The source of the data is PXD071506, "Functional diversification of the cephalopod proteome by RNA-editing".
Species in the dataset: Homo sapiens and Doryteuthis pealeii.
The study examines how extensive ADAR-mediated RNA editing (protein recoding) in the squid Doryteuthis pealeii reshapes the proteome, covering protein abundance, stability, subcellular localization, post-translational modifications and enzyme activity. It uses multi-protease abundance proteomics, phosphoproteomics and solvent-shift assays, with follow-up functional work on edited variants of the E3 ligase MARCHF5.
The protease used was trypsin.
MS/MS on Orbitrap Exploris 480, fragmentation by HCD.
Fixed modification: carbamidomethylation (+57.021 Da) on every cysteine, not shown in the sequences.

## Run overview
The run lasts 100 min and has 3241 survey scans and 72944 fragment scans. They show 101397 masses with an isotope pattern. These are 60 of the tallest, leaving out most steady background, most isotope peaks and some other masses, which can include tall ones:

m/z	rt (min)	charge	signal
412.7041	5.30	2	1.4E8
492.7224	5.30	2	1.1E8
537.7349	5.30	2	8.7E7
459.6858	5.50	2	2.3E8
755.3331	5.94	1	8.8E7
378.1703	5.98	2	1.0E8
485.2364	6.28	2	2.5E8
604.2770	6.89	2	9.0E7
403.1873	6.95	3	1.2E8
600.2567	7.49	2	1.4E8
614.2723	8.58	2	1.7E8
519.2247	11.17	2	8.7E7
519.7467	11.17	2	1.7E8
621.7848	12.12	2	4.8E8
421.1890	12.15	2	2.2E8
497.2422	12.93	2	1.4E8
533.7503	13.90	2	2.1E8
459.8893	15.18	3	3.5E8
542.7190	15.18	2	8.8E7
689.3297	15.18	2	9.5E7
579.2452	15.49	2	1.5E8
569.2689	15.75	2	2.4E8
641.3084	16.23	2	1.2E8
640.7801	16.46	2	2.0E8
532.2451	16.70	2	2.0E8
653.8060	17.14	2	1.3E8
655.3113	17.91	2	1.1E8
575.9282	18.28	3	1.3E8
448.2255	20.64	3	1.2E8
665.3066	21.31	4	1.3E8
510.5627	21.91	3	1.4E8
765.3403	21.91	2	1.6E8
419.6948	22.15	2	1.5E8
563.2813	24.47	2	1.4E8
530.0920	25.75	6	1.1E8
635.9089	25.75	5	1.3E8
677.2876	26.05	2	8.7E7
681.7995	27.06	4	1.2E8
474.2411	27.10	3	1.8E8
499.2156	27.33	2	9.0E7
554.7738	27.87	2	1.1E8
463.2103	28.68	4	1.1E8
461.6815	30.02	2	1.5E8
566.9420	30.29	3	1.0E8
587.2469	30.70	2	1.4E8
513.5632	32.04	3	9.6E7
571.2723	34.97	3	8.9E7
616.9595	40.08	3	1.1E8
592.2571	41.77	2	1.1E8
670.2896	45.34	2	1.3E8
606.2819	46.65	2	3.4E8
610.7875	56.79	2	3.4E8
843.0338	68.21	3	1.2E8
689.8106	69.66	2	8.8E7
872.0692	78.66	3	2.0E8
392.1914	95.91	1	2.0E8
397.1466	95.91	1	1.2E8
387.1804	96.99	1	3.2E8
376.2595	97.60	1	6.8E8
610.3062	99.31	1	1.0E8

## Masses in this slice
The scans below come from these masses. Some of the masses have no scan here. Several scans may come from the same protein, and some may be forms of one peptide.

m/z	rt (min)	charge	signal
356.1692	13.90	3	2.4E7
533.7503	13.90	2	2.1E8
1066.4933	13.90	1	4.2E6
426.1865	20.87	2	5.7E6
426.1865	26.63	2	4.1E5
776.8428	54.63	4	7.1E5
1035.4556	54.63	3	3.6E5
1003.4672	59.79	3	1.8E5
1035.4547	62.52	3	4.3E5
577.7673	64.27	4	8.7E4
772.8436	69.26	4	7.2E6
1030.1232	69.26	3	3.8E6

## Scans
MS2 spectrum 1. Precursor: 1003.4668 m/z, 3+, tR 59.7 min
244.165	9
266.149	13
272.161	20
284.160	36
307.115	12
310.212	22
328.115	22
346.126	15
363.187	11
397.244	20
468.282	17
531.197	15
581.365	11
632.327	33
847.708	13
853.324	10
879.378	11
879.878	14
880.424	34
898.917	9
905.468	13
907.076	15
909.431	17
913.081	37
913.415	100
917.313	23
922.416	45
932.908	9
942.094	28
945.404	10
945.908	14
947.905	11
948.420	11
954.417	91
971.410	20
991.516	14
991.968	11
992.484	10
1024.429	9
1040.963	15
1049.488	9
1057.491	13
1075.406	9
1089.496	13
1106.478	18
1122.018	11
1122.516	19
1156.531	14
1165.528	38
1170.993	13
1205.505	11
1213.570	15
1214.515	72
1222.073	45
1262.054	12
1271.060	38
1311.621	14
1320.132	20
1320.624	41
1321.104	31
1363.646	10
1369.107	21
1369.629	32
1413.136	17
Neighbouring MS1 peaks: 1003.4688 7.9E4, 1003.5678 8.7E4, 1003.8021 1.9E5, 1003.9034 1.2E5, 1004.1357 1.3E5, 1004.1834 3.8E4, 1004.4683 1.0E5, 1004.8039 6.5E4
Proposed sequence: ALSPVLSEMSVHSTAMSHTSRS[+79.9663]PTASEK
Reliability: low, 45%
Runners-up: ALSPVLSEMSVHSTAMS[+79.9663]HTSRSPTASEK (very low, 15%); ALSPVLSEMSVHSTAMSHTS[+79.9663]RSPTASEK (very low, 15%); ALSPVLSEMSVHS[+79.9663]TAMSHTSRSPTASEK (very low, 5%)
Identified fragments (top candidate): 363.187 = y3, 632.327 = y6, 879.378 = y16(2+), 947.905 = y17(2+), 1040.963 = y19(2+), 1106.478 = y20(2+), 1170.993 = y21(2+), 1214.515 = y22(2+), 1271.060 = y23(2+), 1369.107 = y25(2+), 913.081 = y25(3+), 942.094 = y26(3+), 272.161 = b3, 468.282 = b5, 581.365 = b6, 898.917 = y17-H3PO4(2+), 991.968 = y19-H3PO4(2+), 1057.491 = y20-H3PO4(2+), 1122.018 = y21-H3PO4(2+), 1165.528 = y22-H3PO4(2+), 1205.505 = y22-H2O(2+), 1222.073 = y23-H3PO4(2+), 1262.054 = y23-H2O(2+), 1320.132 = y25-H3PO4(2+), 1363.646 = y26-H3PO4(2+), 244.165 = a3, 266.149 = int(SPV-H2O), 284.160 = int(SPV), 310.212 = int(PVL), 397.244 = int(LSPV), 879.878 = y16(2+) 13C, 913.415 = y25(3+) 13C, 1122.516 = y21-H3PO4(2+) 13C, 1320.624 = y25-H3PO4(2+) 13C

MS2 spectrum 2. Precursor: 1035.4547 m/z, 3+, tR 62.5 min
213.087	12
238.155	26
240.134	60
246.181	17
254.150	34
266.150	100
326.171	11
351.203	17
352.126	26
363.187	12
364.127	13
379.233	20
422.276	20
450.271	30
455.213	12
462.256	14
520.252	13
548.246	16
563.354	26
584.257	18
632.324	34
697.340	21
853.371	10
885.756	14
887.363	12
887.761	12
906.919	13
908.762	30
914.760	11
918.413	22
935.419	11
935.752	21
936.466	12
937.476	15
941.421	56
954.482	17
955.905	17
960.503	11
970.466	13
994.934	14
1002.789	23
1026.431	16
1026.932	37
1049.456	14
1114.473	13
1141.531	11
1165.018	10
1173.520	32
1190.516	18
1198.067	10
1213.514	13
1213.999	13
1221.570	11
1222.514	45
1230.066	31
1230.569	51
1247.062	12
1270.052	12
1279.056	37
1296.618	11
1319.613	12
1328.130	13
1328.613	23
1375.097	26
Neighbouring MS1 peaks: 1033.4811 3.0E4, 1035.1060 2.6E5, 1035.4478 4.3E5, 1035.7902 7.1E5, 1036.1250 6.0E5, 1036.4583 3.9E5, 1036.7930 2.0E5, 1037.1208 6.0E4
Proposed sequence: ALS[+79.9663]PVLSEMSVHSTAM[+15.9949]SHTSRS[+79.9663]PTASEK
Reliability: low, 50%
Runners-up: ALS[+79.9663]PVLSEMSVHSTAM[+15.9949]S[+79.9663]HTSRSPTASEK (very low, 15%); ALS[+79.9663]PVLSEMSVHSTAM[+15.9949]SHTS[+79.9663]RSPTASEK (very low, 10%); ALS[+79.9663]PVLSEMSVHS[+79.9663]TAM[+15.9949]SHTSRSPTASEK (very low, 5%)
Identified fragments (top candidate): 363.187 = y3, 632.324 = y6, 955.905 = y17(2+), 1114.473 = y20(2+), 1222.514 = y22(2+), 1279.056 = y23(2+), 918.413 = y25(3+), 352.126 = b3, 548.246 = b5, 906.919 = y17-H3PO4(2+), 1173.520 = y22-H3PO4(2+), 1190.516 = y22-CH4SO(2+), 1213.514 = y22-H2O(2+), 1213.999 = y22-NH3(2+), 1230.066 = y23-H3PO4(2+), 1247.062 = y23-CH4SO(2+), 1270.052 = y23-H2O(2+), 1328.130 = y25-H3PO4(2+), 254.150 = b3-H3PO4, 351.203 = b4-H3PO4, 450.271 = b5-H3PO4, 563.354 = b6-H3PO4, 520.252 = a5, 1002.789 = p-H3PO4(3+), 364.127 = int(S[+79.9663]PV), 1230.569 = y23-H3PO4(2+) 13C

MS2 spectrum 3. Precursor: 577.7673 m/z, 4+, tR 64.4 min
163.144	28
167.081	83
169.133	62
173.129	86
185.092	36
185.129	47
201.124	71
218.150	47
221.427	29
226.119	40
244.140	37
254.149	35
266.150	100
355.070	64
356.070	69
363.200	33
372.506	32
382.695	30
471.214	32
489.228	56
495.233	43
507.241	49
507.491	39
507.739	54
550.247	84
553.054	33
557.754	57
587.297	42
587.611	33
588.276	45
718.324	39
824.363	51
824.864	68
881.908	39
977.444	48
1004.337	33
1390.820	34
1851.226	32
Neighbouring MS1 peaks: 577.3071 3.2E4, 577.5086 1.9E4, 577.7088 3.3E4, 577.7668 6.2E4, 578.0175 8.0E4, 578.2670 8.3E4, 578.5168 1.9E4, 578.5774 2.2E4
Proposed sequence: ALS[+79.9663]PVLSEMSVHSTAMSHTSR
Reliability: high, 85%
Identified fragments: 363.200 = y3, 587.297 = y5, 718.324 = y6, 977.444 = y9, 489.228 = y9(2+), 557.754 = y10(2+), 824.363 = y15(2+), 587.611 = y16(3+), 185.129 = b2, 244.140 = y2-H2O, 254.149 = b3-H3PO4, 824.864 = y15(2+) 13C

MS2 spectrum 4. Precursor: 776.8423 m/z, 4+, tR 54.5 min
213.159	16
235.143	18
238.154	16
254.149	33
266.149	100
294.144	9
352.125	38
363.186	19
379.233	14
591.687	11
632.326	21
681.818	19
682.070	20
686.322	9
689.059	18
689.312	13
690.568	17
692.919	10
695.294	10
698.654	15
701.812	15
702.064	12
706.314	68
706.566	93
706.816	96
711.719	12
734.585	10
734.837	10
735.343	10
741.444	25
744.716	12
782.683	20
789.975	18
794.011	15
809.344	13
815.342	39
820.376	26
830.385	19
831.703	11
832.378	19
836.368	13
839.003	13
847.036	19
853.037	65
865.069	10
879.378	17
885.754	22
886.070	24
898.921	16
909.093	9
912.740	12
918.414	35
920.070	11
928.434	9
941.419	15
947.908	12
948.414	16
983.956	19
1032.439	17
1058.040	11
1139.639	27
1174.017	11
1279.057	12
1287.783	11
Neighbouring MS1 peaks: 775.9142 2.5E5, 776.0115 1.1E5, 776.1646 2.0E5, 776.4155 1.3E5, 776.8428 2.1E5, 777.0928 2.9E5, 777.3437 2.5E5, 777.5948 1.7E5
Proposed sequence: ALS[+79.9663]PVLSEM[+15.9949]SVHSTAMSHTSRS[+79.9663]PTASEK
Reliability: low, 50%
Runners-up: ALS[+79.9663]PVLSEM[+15.9949]SVHSTAMS[+79.9663]HTSRSPTASEK (very low, 15%); ALS[+79.9663]PVLSEM[+15.9949]SVHSTAMSHTS[+79.9663]RSPTASEK (very low, 10%)
Identified fragments (top candidate): 363.186 = y3, 632.326 = y6, 879.378 = y16(2+), 947.908 = y17(2+), 815.342 = y22(3+), 1279.057 = y23(2+), 853.037 = y23(3+), 886.070 = y24(3+), 918.414 = y25(3+), 689.059 = y25(4+), 352.125 = b3, 830.385 = y16-H3PO4(2+), 898.921 = y17-H3PO4(2+), 1032.439 = y19-NH3(2+), 254.149 = b3-H3PO4, 689.312 = y25(4+) 13C, 948.414 = y17(2+) 13C

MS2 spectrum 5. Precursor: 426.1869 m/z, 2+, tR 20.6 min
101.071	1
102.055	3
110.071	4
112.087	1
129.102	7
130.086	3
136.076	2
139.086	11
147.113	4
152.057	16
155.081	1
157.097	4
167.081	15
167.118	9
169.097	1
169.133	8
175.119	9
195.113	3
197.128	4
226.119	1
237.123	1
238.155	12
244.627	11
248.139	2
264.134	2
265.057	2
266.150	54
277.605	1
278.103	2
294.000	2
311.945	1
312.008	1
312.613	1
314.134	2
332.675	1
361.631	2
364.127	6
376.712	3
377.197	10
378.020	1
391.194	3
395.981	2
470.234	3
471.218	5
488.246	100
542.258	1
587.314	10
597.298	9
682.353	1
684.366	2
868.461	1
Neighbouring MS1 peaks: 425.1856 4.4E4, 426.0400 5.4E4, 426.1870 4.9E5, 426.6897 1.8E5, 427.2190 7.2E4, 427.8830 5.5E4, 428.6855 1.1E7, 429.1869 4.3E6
Proposed sequence: S[+79.9663]PVPSER
Reliability: very high, 99%
Identified fragments: 175.119 = y1, 391.194 = y3, 488.246 = y4, 244.627 = y4(2+), 587.314 = y5, 684.366 = y6, 265.057 = b2, 364.127 = b3, 470.234 = y4-H2O, 471.218 = y4-NH3, 167.081 = b2-H3PO4, 266.150 = b3-H3PO4, 377.197 = p-H3PO4(2+), 169.133 = int(PV-CO), 197.128 = int(PV), 314.134 = int(PSE), 102.055 = immonium E, 112.087 = immonium R-NH3

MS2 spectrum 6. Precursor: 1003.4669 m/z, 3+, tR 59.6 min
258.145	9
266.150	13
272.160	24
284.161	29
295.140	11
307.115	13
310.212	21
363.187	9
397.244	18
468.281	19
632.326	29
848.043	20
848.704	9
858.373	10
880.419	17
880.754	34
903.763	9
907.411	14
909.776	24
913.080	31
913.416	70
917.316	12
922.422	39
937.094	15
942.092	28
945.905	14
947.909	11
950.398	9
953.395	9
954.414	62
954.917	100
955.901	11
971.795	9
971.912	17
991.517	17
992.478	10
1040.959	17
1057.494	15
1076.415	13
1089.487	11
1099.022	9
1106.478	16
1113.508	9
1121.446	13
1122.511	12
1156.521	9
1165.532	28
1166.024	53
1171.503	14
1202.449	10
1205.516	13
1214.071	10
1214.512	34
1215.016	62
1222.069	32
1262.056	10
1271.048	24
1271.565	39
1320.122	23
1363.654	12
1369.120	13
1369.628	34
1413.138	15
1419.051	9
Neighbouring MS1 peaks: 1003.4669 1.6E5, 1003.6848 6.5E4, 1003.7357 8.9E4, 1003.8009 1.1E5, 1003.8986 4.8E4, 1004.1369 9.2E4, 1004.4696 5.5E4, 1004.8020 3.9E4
Proposed sequence: ALSPVLSEMSVHSTAMSHTSRS[+79.9663]PTASEK
Reliability: low, 45%
Runners-up: ALSPVLSEMSVHSTAMS[+79.9663]HTSRSPTASEK (very low, 15%); ALSPVLSEMSVHSTAMSHTS[+79.9663]RSPTASEK (very low, 10%); ALSPVLSEMSVHS[+79.9663]TAMSHTSRSPTASEK (very low, 5%)
Identified fragments (top candidate): 363.187 = y3, 632.326 = y6, 947.909 = y17(2+), 1040.959 = y19(2+), 1106.478 = y20(2+), 1214.512 = y22(2+), 1271.048 = y23(2+), 1369.120 = y25(2+), 913.080 = y25(3+), 942.092 = y26(3+), 272.160 = b3, 468.281 = b5, 258.145 = y2-H2O, 1057.494 = y20-H3PO4(2+), 1165.532 = y22-H3PO4(2+), 1205.516 = y22-H2O(2+), 1222.069 = y23-H3PO4(2+), 1262.056 = y23-H2O(2+), 1320.122 = y25-H3PO4(2+), 1363.654 = y26-H3PO4(2+), 266.150 = int(SPV-H2O), 284.161 = int(SPV), 310.212 = int(PVL), 397.244 = int(LSPV), 913.416 = y25(3+) 13C, 1166.024 = y22-H3PO4(2+) 13C, 1215.016 = y22(2+) 13C, 1369.628 = y25(2+) 13C

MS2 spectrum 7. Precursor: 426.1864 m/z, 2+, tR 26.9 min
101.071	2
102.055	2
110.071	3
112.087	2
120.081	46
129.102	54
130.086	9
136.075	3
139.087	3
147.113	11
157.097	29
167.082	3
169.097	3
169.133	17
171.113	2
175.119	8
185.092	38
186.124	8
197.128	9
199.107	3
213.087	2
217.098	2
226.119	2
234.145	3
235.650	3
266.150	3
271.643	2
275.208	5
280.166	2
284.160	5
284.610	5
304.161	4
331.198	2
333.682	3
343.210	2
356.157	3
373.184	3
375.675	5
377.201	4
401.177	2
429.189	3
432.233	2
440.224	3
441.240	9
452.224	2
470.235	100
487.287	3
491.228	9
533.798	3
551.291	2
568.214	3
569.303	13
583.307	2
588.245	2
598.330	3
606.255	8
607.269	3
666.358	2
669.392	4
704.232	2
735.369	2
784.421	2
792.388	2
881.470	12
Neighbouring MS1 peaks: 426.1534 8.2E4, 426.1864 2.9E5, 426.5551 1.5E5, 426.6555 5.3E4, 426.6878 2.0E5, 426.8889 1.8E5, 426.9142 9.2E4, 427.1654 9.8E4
Proposed sequence: SPVPS[+79.9663]ER
Reliability: very high, 99%
Identified fragments: 175.119 = y1, 304.161 = y2, 568.214 = y4, 284.610 = y4(2+), 185.092 = b2, 284.160 = b3, 373.184 = y3-H3PO4, 470.235 = y4-H3PO4, 569.303 = y5-H3PO4, 666.358 = y6-H3PO4, 333.682 = y6-H3PO4(2+), 167.082 = b2-H2O, 266.150 = b3-H2O, 157.097 = a2, 377.201 = p-H3PO4(2+), 169.133 = int(PV-CO), 197.128 = int(PV), 102.055 = immonium E, 112.087 = immonium R-NH3

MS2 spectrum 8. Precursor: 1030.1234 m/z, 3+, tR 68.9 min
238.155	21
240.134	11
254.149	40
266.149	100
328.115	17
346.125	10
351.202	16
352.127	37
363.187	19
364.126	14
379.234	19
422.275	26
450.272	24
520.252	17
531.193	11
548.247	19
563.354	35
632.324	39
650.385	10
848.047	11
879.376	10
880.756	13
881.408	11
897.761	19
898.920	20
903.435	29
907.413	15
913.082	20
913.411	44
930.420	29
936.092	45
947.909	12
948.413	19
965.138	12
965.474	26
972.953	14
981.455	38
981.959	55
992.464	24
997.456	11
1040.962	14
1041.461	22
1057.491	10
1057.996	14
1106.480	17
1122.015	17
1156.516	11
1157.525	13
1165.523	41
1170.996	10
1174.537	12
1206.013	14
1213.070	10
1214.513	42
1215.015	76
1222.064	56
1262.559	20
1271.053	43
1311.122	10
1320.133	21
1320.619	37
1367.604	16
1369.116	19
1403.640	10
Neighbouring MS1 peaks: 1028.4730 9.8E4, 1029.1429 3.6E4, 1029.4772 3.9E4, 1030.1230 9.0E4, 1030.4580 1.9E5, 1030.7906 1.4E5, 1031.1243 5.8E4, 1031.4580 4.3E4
Compared with scan 3, this peptide measures about 780.31 Da heavier. Shifted by that mass, divided by the ion's charge: that scan's y5 to 1367.604 (y12 here), y9(2+) to 879.376 (y16(2+) here), y10(2+) to 947.909 (y17(2+) here), y15(2+) to 1214.513 (y22(2+) here).
Proposed sequence: ALS[+79.9663]PVLSEMSVHSTAMSHTSRS[+79.9663]PTASEK
Reliability: low, 55%
Runners-up: ALS[+79.9663]PVLSEMSVHSTAMS[+79.9663]HTSRSPTASEK (very low, 20%); ALS[+79.9663]PVLSEMSVHSTAMSHTS[+79.9663]RSPTASEK (very low, 10%); ALS[+79.9663]PVLSEMSVHSTAMSHT[+79.9663]SRSPTASEK (very low, 5%)
Identified fragments (top candidate): 363.187 = y3, 632.324 = y6, 1367.604 = y12, 879.376 = y16(2+), 947.909 = y17(2+), 1040.962 = y19(2+), 1106.480 = y20(2+), 1170.996 = y21(2+), 1214.513 = y22(2+), 1271.053 = y23(2+), 1369.116 = y25(2+), 913.082 = y25(3+), 352.127 = b3, 548.247 = b5, 1262.559 = y11-H2O, 898.920 = y17-H3PO4(2+), 1057.491 = y20-H3PO4(2+), 1122.015 = y21-H3PO4(2+), 1165.523 = y22-H3PO4(2+), 1206.013 = y22-NH3(2+), 1222.064 = y23-H3PO4(2+), 1320.133 = y25-H3PO4(2+), 1403.640 = y26-H3PO4(2+), 254.149 = b3-H3PO4, 351.202 = b4-H3PO4, 450.272 = b5-H3PO4, 563.354 = b6-H3PO4, 650.385 = b7-H3PO4, 520.252 = a5, 364.126 = int(S[+79.9663]PV), 913.411 = y25(3+) 13C, 948.413 = y17(2+) 13C, 1041.461 = y19(2+) 13C, 1057.996 = y20-H3PO4(2+) 13C, 1215.015 = y22(2+) 13C

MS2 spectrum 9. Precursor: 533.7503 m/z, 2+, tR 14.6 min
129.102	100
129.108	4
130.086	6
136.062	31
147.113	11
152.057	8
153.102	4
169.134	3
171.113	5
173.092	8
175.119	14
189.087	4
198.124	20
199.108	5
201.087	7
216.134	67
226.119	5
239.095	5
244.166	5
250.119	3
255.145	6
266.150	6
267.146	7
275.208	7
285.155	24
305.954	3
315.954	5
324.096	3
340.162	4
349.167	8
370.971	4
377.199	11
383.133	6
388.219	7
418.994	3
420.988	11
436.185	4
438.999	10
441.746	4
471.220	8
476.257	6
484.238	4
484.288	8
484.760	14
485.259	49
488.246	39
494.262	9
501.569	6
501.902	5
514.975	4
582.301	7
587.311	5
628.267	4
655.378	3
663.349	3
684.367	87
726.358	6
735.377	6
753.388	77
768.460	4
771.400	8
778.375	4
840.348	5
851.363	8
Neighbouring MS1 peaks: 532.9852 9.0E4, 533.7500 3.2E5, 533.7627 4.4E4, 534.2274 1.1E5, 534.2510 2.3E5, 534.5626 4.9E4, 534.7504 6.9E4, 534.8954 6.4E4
Compared with scan 5, the neutral mass is about 215.13 Da heavier. The peaks in common include that scan's y1, y4, y5 and y6.
Proposed sequence: SKS[+79.9663]PVPSER
Reliability: very high, 99%
Identified fragments: 175.119 = y1, 488.246 = y4, 587.311 = y5, 684.367 = y6, 851.363 = y7, 216.134 = b2, 383.133 = b3, 471.220 = y4-NH3, 753.388 = y7-H3PO4, 377.199 = y7-H3PO4(2+), 198.124 = b2-H2O, 199.108 = b2-NH3, 285.155 = b3-H3PO4, 484.760 = p-H3PO4(2+)

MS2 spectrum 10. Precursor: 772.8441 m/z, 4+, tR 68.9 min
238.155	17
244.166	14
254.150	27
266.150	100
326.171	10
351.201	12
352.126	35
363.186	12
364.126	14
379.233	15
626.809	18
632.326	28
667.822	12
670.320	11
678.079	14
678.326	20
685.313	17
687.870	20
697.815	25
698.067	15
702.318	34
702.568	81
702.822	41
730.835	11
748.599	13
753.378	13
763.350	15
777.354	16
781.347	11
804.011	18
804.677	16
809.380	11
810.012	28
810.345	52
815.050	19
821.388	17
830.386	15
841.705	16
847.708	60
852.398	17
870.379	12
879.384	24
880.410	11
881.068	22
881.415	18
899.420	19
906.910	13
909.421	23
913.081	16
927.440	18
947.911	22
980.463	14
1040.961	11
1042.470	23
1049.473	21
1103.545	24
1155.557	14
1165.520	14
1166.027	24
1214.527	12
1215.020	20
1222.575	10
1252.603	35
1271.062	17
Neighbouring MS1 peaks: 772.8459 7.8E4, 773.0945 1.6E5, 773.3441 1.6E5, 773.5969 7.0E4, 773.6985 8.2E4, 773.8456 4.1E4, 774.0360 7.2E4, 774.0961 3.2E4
Against scan 3, the neutral mass is about 780.31 Da heavier. Moved by the same mass, divided by the ion's charge: that scan's y9(2+) to 879.384 (y16(2+) here), y10(2+) to 947.911 (y17(2+) here), y15(2+) to 1214.527 (y22(2+) here), y16(3+) to 847.708 (y23(3+) here).
Proposed sequence: ALS[+79.9663]PVLSEMSVHSTAMSHTSRS[+79.9663]PTASEK
Reliability: low, 55%
Runners-up: ALS[+79.9663]PVLSEMSVHSTAMS[+79.9663]HTSRSPTASEK (very low, 10%); ALS[+79.9663]PVLSEMSVHSTAMSHTS[+79.9663]RSPTASEK (very low, 10%)
Identified fragments (top candidate): 363.186 = y3, 632.326 = y6, 1042.470 = y9, 879.384 = y16(2+), 947.911 = y17(2+), 1040.961 = y19(2+), 1214.527 = y22(2+), 810.012 = y22(3+), 1271.062 = y23(2+), 847.708 = y23(3+), 913.081 = y25(3+), 352.126 = b3, 830.386 = y16-H3PO4(2+), 870.379 = y16-H2O(2+), 1165.520 = y22-H3PO4(2+), 254.150 = b3-H3PO4, 351.201 = b4-H3PO4, 364.126 = int(S[+79.9663]PV), 810.345 = y22(3+) 13C, 1166.027 = y22-H3PO4(2+) 13C, 1215.020 = y22(2+) 13C

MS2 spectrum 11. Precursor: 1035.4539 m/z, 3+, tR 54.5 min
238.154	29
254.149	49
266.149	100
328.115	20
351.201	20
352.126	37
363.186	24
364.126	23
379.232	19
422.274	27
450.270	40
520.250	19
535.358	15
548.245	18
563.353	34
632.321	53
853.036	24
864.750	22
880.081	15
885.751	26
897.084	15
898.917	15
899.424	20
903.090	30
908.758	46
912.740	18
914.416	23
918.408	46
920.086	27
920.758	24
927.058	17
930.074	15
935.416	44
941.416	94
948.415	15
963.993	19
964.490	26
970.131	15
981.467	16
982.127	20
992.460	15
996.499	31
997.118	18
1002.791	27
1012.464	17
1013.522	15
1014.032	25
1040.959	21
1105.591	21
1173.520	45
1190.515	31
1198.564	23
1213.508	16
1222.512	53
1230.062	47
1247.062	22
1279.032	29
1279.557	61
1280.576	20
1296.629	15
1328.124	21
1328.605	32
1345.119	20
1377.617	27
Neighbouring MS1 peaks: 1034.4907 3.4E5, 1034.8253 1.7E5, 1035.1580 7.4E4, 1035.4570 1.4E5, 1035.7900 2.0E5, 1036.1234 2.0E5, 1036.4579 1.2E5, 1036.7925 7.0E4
Proposed sequence: ALS[+79.9663]PVLSEM[+15.9949]SVHSTAMSHTSRS[+79.9663]PTASEK
Reliability: low, 40%
Runners-up: ALS[+79.9663]PVLSEM[+15.9949]SVHSTAMS[+79.9663]HTSRSPTASEK (very low, 20%); ALS[+79.9663]PVLSEM[+15.9949]SVHS[+79.9663]TAMSHTSRSPTASEK (very low, 10%); ALS[+79.9663]PVLSEM[+15.9949]SVHSTAMSHTS[+79.9663]RSPTASEK (very low, 10%)
Identified fragments (top candidate): 363.186 = y3, 632.321 = y6, 1280.576 = y11, 1040.959 = y19(2+), 1222.512 = y22(2+), 1328.605 = y24(2+), 918.408 = y25(3+), 352.126 = b3, 548.245 = b5, 898.917 = y17-H3PO4(2+), 1173.520 = y22-H3PO4(2+), 1190.515 = y22-CH4SO(2+), 1213.508 = y22-H2O(2+), 1230.062 = y23-H3PO4(2+), 1328.124 = y25-H3PO4(2+), 254.149 = b3-H3PO4, 351.201 = b4-H3PO4, 450.270 = b5-H3PO4, 563.353 = b6-H3PO4, 520.250 = a5, 1002.791 = p-H3PO4(3+), 364.126 = int(S[+79.9663]PV), 899.424 = y17-H3PO4(2+) 13C

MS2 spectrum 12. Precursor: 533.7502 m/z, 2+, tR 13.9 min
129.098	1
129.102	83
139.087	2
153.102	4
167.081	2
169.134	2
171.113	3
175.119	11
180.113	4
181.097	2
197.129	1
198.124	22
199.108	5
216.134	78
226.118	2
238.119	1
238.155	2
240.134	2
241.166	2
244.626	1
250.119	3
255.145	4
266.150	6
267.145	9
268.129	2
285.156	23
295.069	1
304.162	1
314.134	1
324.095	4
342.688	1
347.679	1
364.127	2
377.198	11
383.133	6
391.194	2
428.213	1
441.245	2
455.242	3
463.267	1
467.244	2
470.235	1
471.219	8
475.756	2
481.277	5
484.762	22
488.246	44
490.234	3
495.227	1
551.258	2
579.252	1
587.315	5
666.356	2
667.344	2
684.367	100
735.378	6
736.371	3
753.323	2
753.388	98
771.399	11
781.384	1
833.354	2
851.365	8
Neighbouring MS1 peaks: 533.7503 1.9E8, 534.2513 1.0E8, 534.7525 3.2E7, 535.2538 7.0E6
The same precursor as scan 9. Shared peaks include that scan's b2, b3, y1, y4, y5, y6 and y7.
Proposed sequence: SKS[+79.9663]PVPSER
Reliability: very high, 99%
Identified fragments: 175.119 = y1, 304.162 = y2, 391.194 = y3, 488.246 = y4, 244.626 = y4(2+), 587.315 = y5, 684.367 = y6, 342.688 = y6(2+), 851.365 = y7, 490.234 = y8(2+), 216.134 = b2, 383.133 = b3, 579.252 = b5, 470.235 = y4-H2O, 471.219 = y4-NH3, 666.356 = y6-H2O, 667.344 = y6-NH3, 753.388 = y7-H3PO4, 833.354 = y7-H2O, 377.198 = y7-H3PO4(2+), 441.245 = y8-H3PO4(2+), 198.124 = b2-H2O, 199.108 = b2-NH3, 285.156 = b3-H3PO4, 481.277 = b5-H3PO4, 551.258 = a5, 484.762 = p-H3PO4(2+), 169.134 = int(PV-CO), 197.129 = int(PV), 314.134 = int(PSE), 364.127 = int(S[+79.9663]PV)

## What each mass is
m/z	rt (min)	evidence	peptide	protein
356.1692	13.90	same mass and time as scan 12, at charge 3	SKS[+79.9663]PVPSER	NF220
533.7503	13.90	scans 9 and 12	SKS[+79.9663]PVPSER	NF220
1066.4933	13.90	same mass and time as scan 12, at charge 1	SKS[+79.9663]PVPSER	NF220
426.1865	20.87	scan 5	S[+79.9663]PVPSER	NF220
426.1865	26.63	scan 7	SPVPS[+79.9663]ER	NF220
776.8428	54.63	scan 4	ALS[+79.9663]PVLSEM[+15.9949]SVHSTAMSHTSRS[+79.9663]PTASEK (only a guess)	NF220, if the peptide is right
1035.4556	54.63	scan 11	ALS[+79.9663]PVLSEM[+15.9949]SVHSTAMSHTSRS[+79.9663]PTASEK (only a guess)	NF220, if the peptide is right
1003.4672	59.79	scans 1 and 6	ALSPVLSEMSVHSTAMSHTSRS[+79.9663]PTASEK (only a guess)	NF220, if the peptide is right
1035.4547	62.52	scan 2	ALS[+79.9663]PVLSEMSVHSTAM[+15.9949]SHTSRS[+79.9663]PTASEK (only a guess)	NF220, if the peptide is right
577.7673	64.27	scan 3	ALS[+79.9663]PVLSEMSVHSTAMSHTSR	NF220
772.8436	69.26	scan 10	ALS[+79.9663]PVLSEMSVHSTAMSHTSRS[+79.9663]PTASEK (uncertain)	NF220, if the peptide is right
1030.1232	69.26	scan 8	ALS[+79.9663]PVLSEMSVHSTAMSHTSRS[+79.9663]PTASEK (site uncertain)	NF220

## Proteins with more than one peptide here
- Scans 3, 5, 7, 8, 9 and 12: 4 peptides of Neurofilament protein (NF220, Q25388, Doryteuthis pealeii). These scans cover residues 749-785 of its 1200 residues. Scans 1, 2, 4, 6, 10 and 11 may belong here too.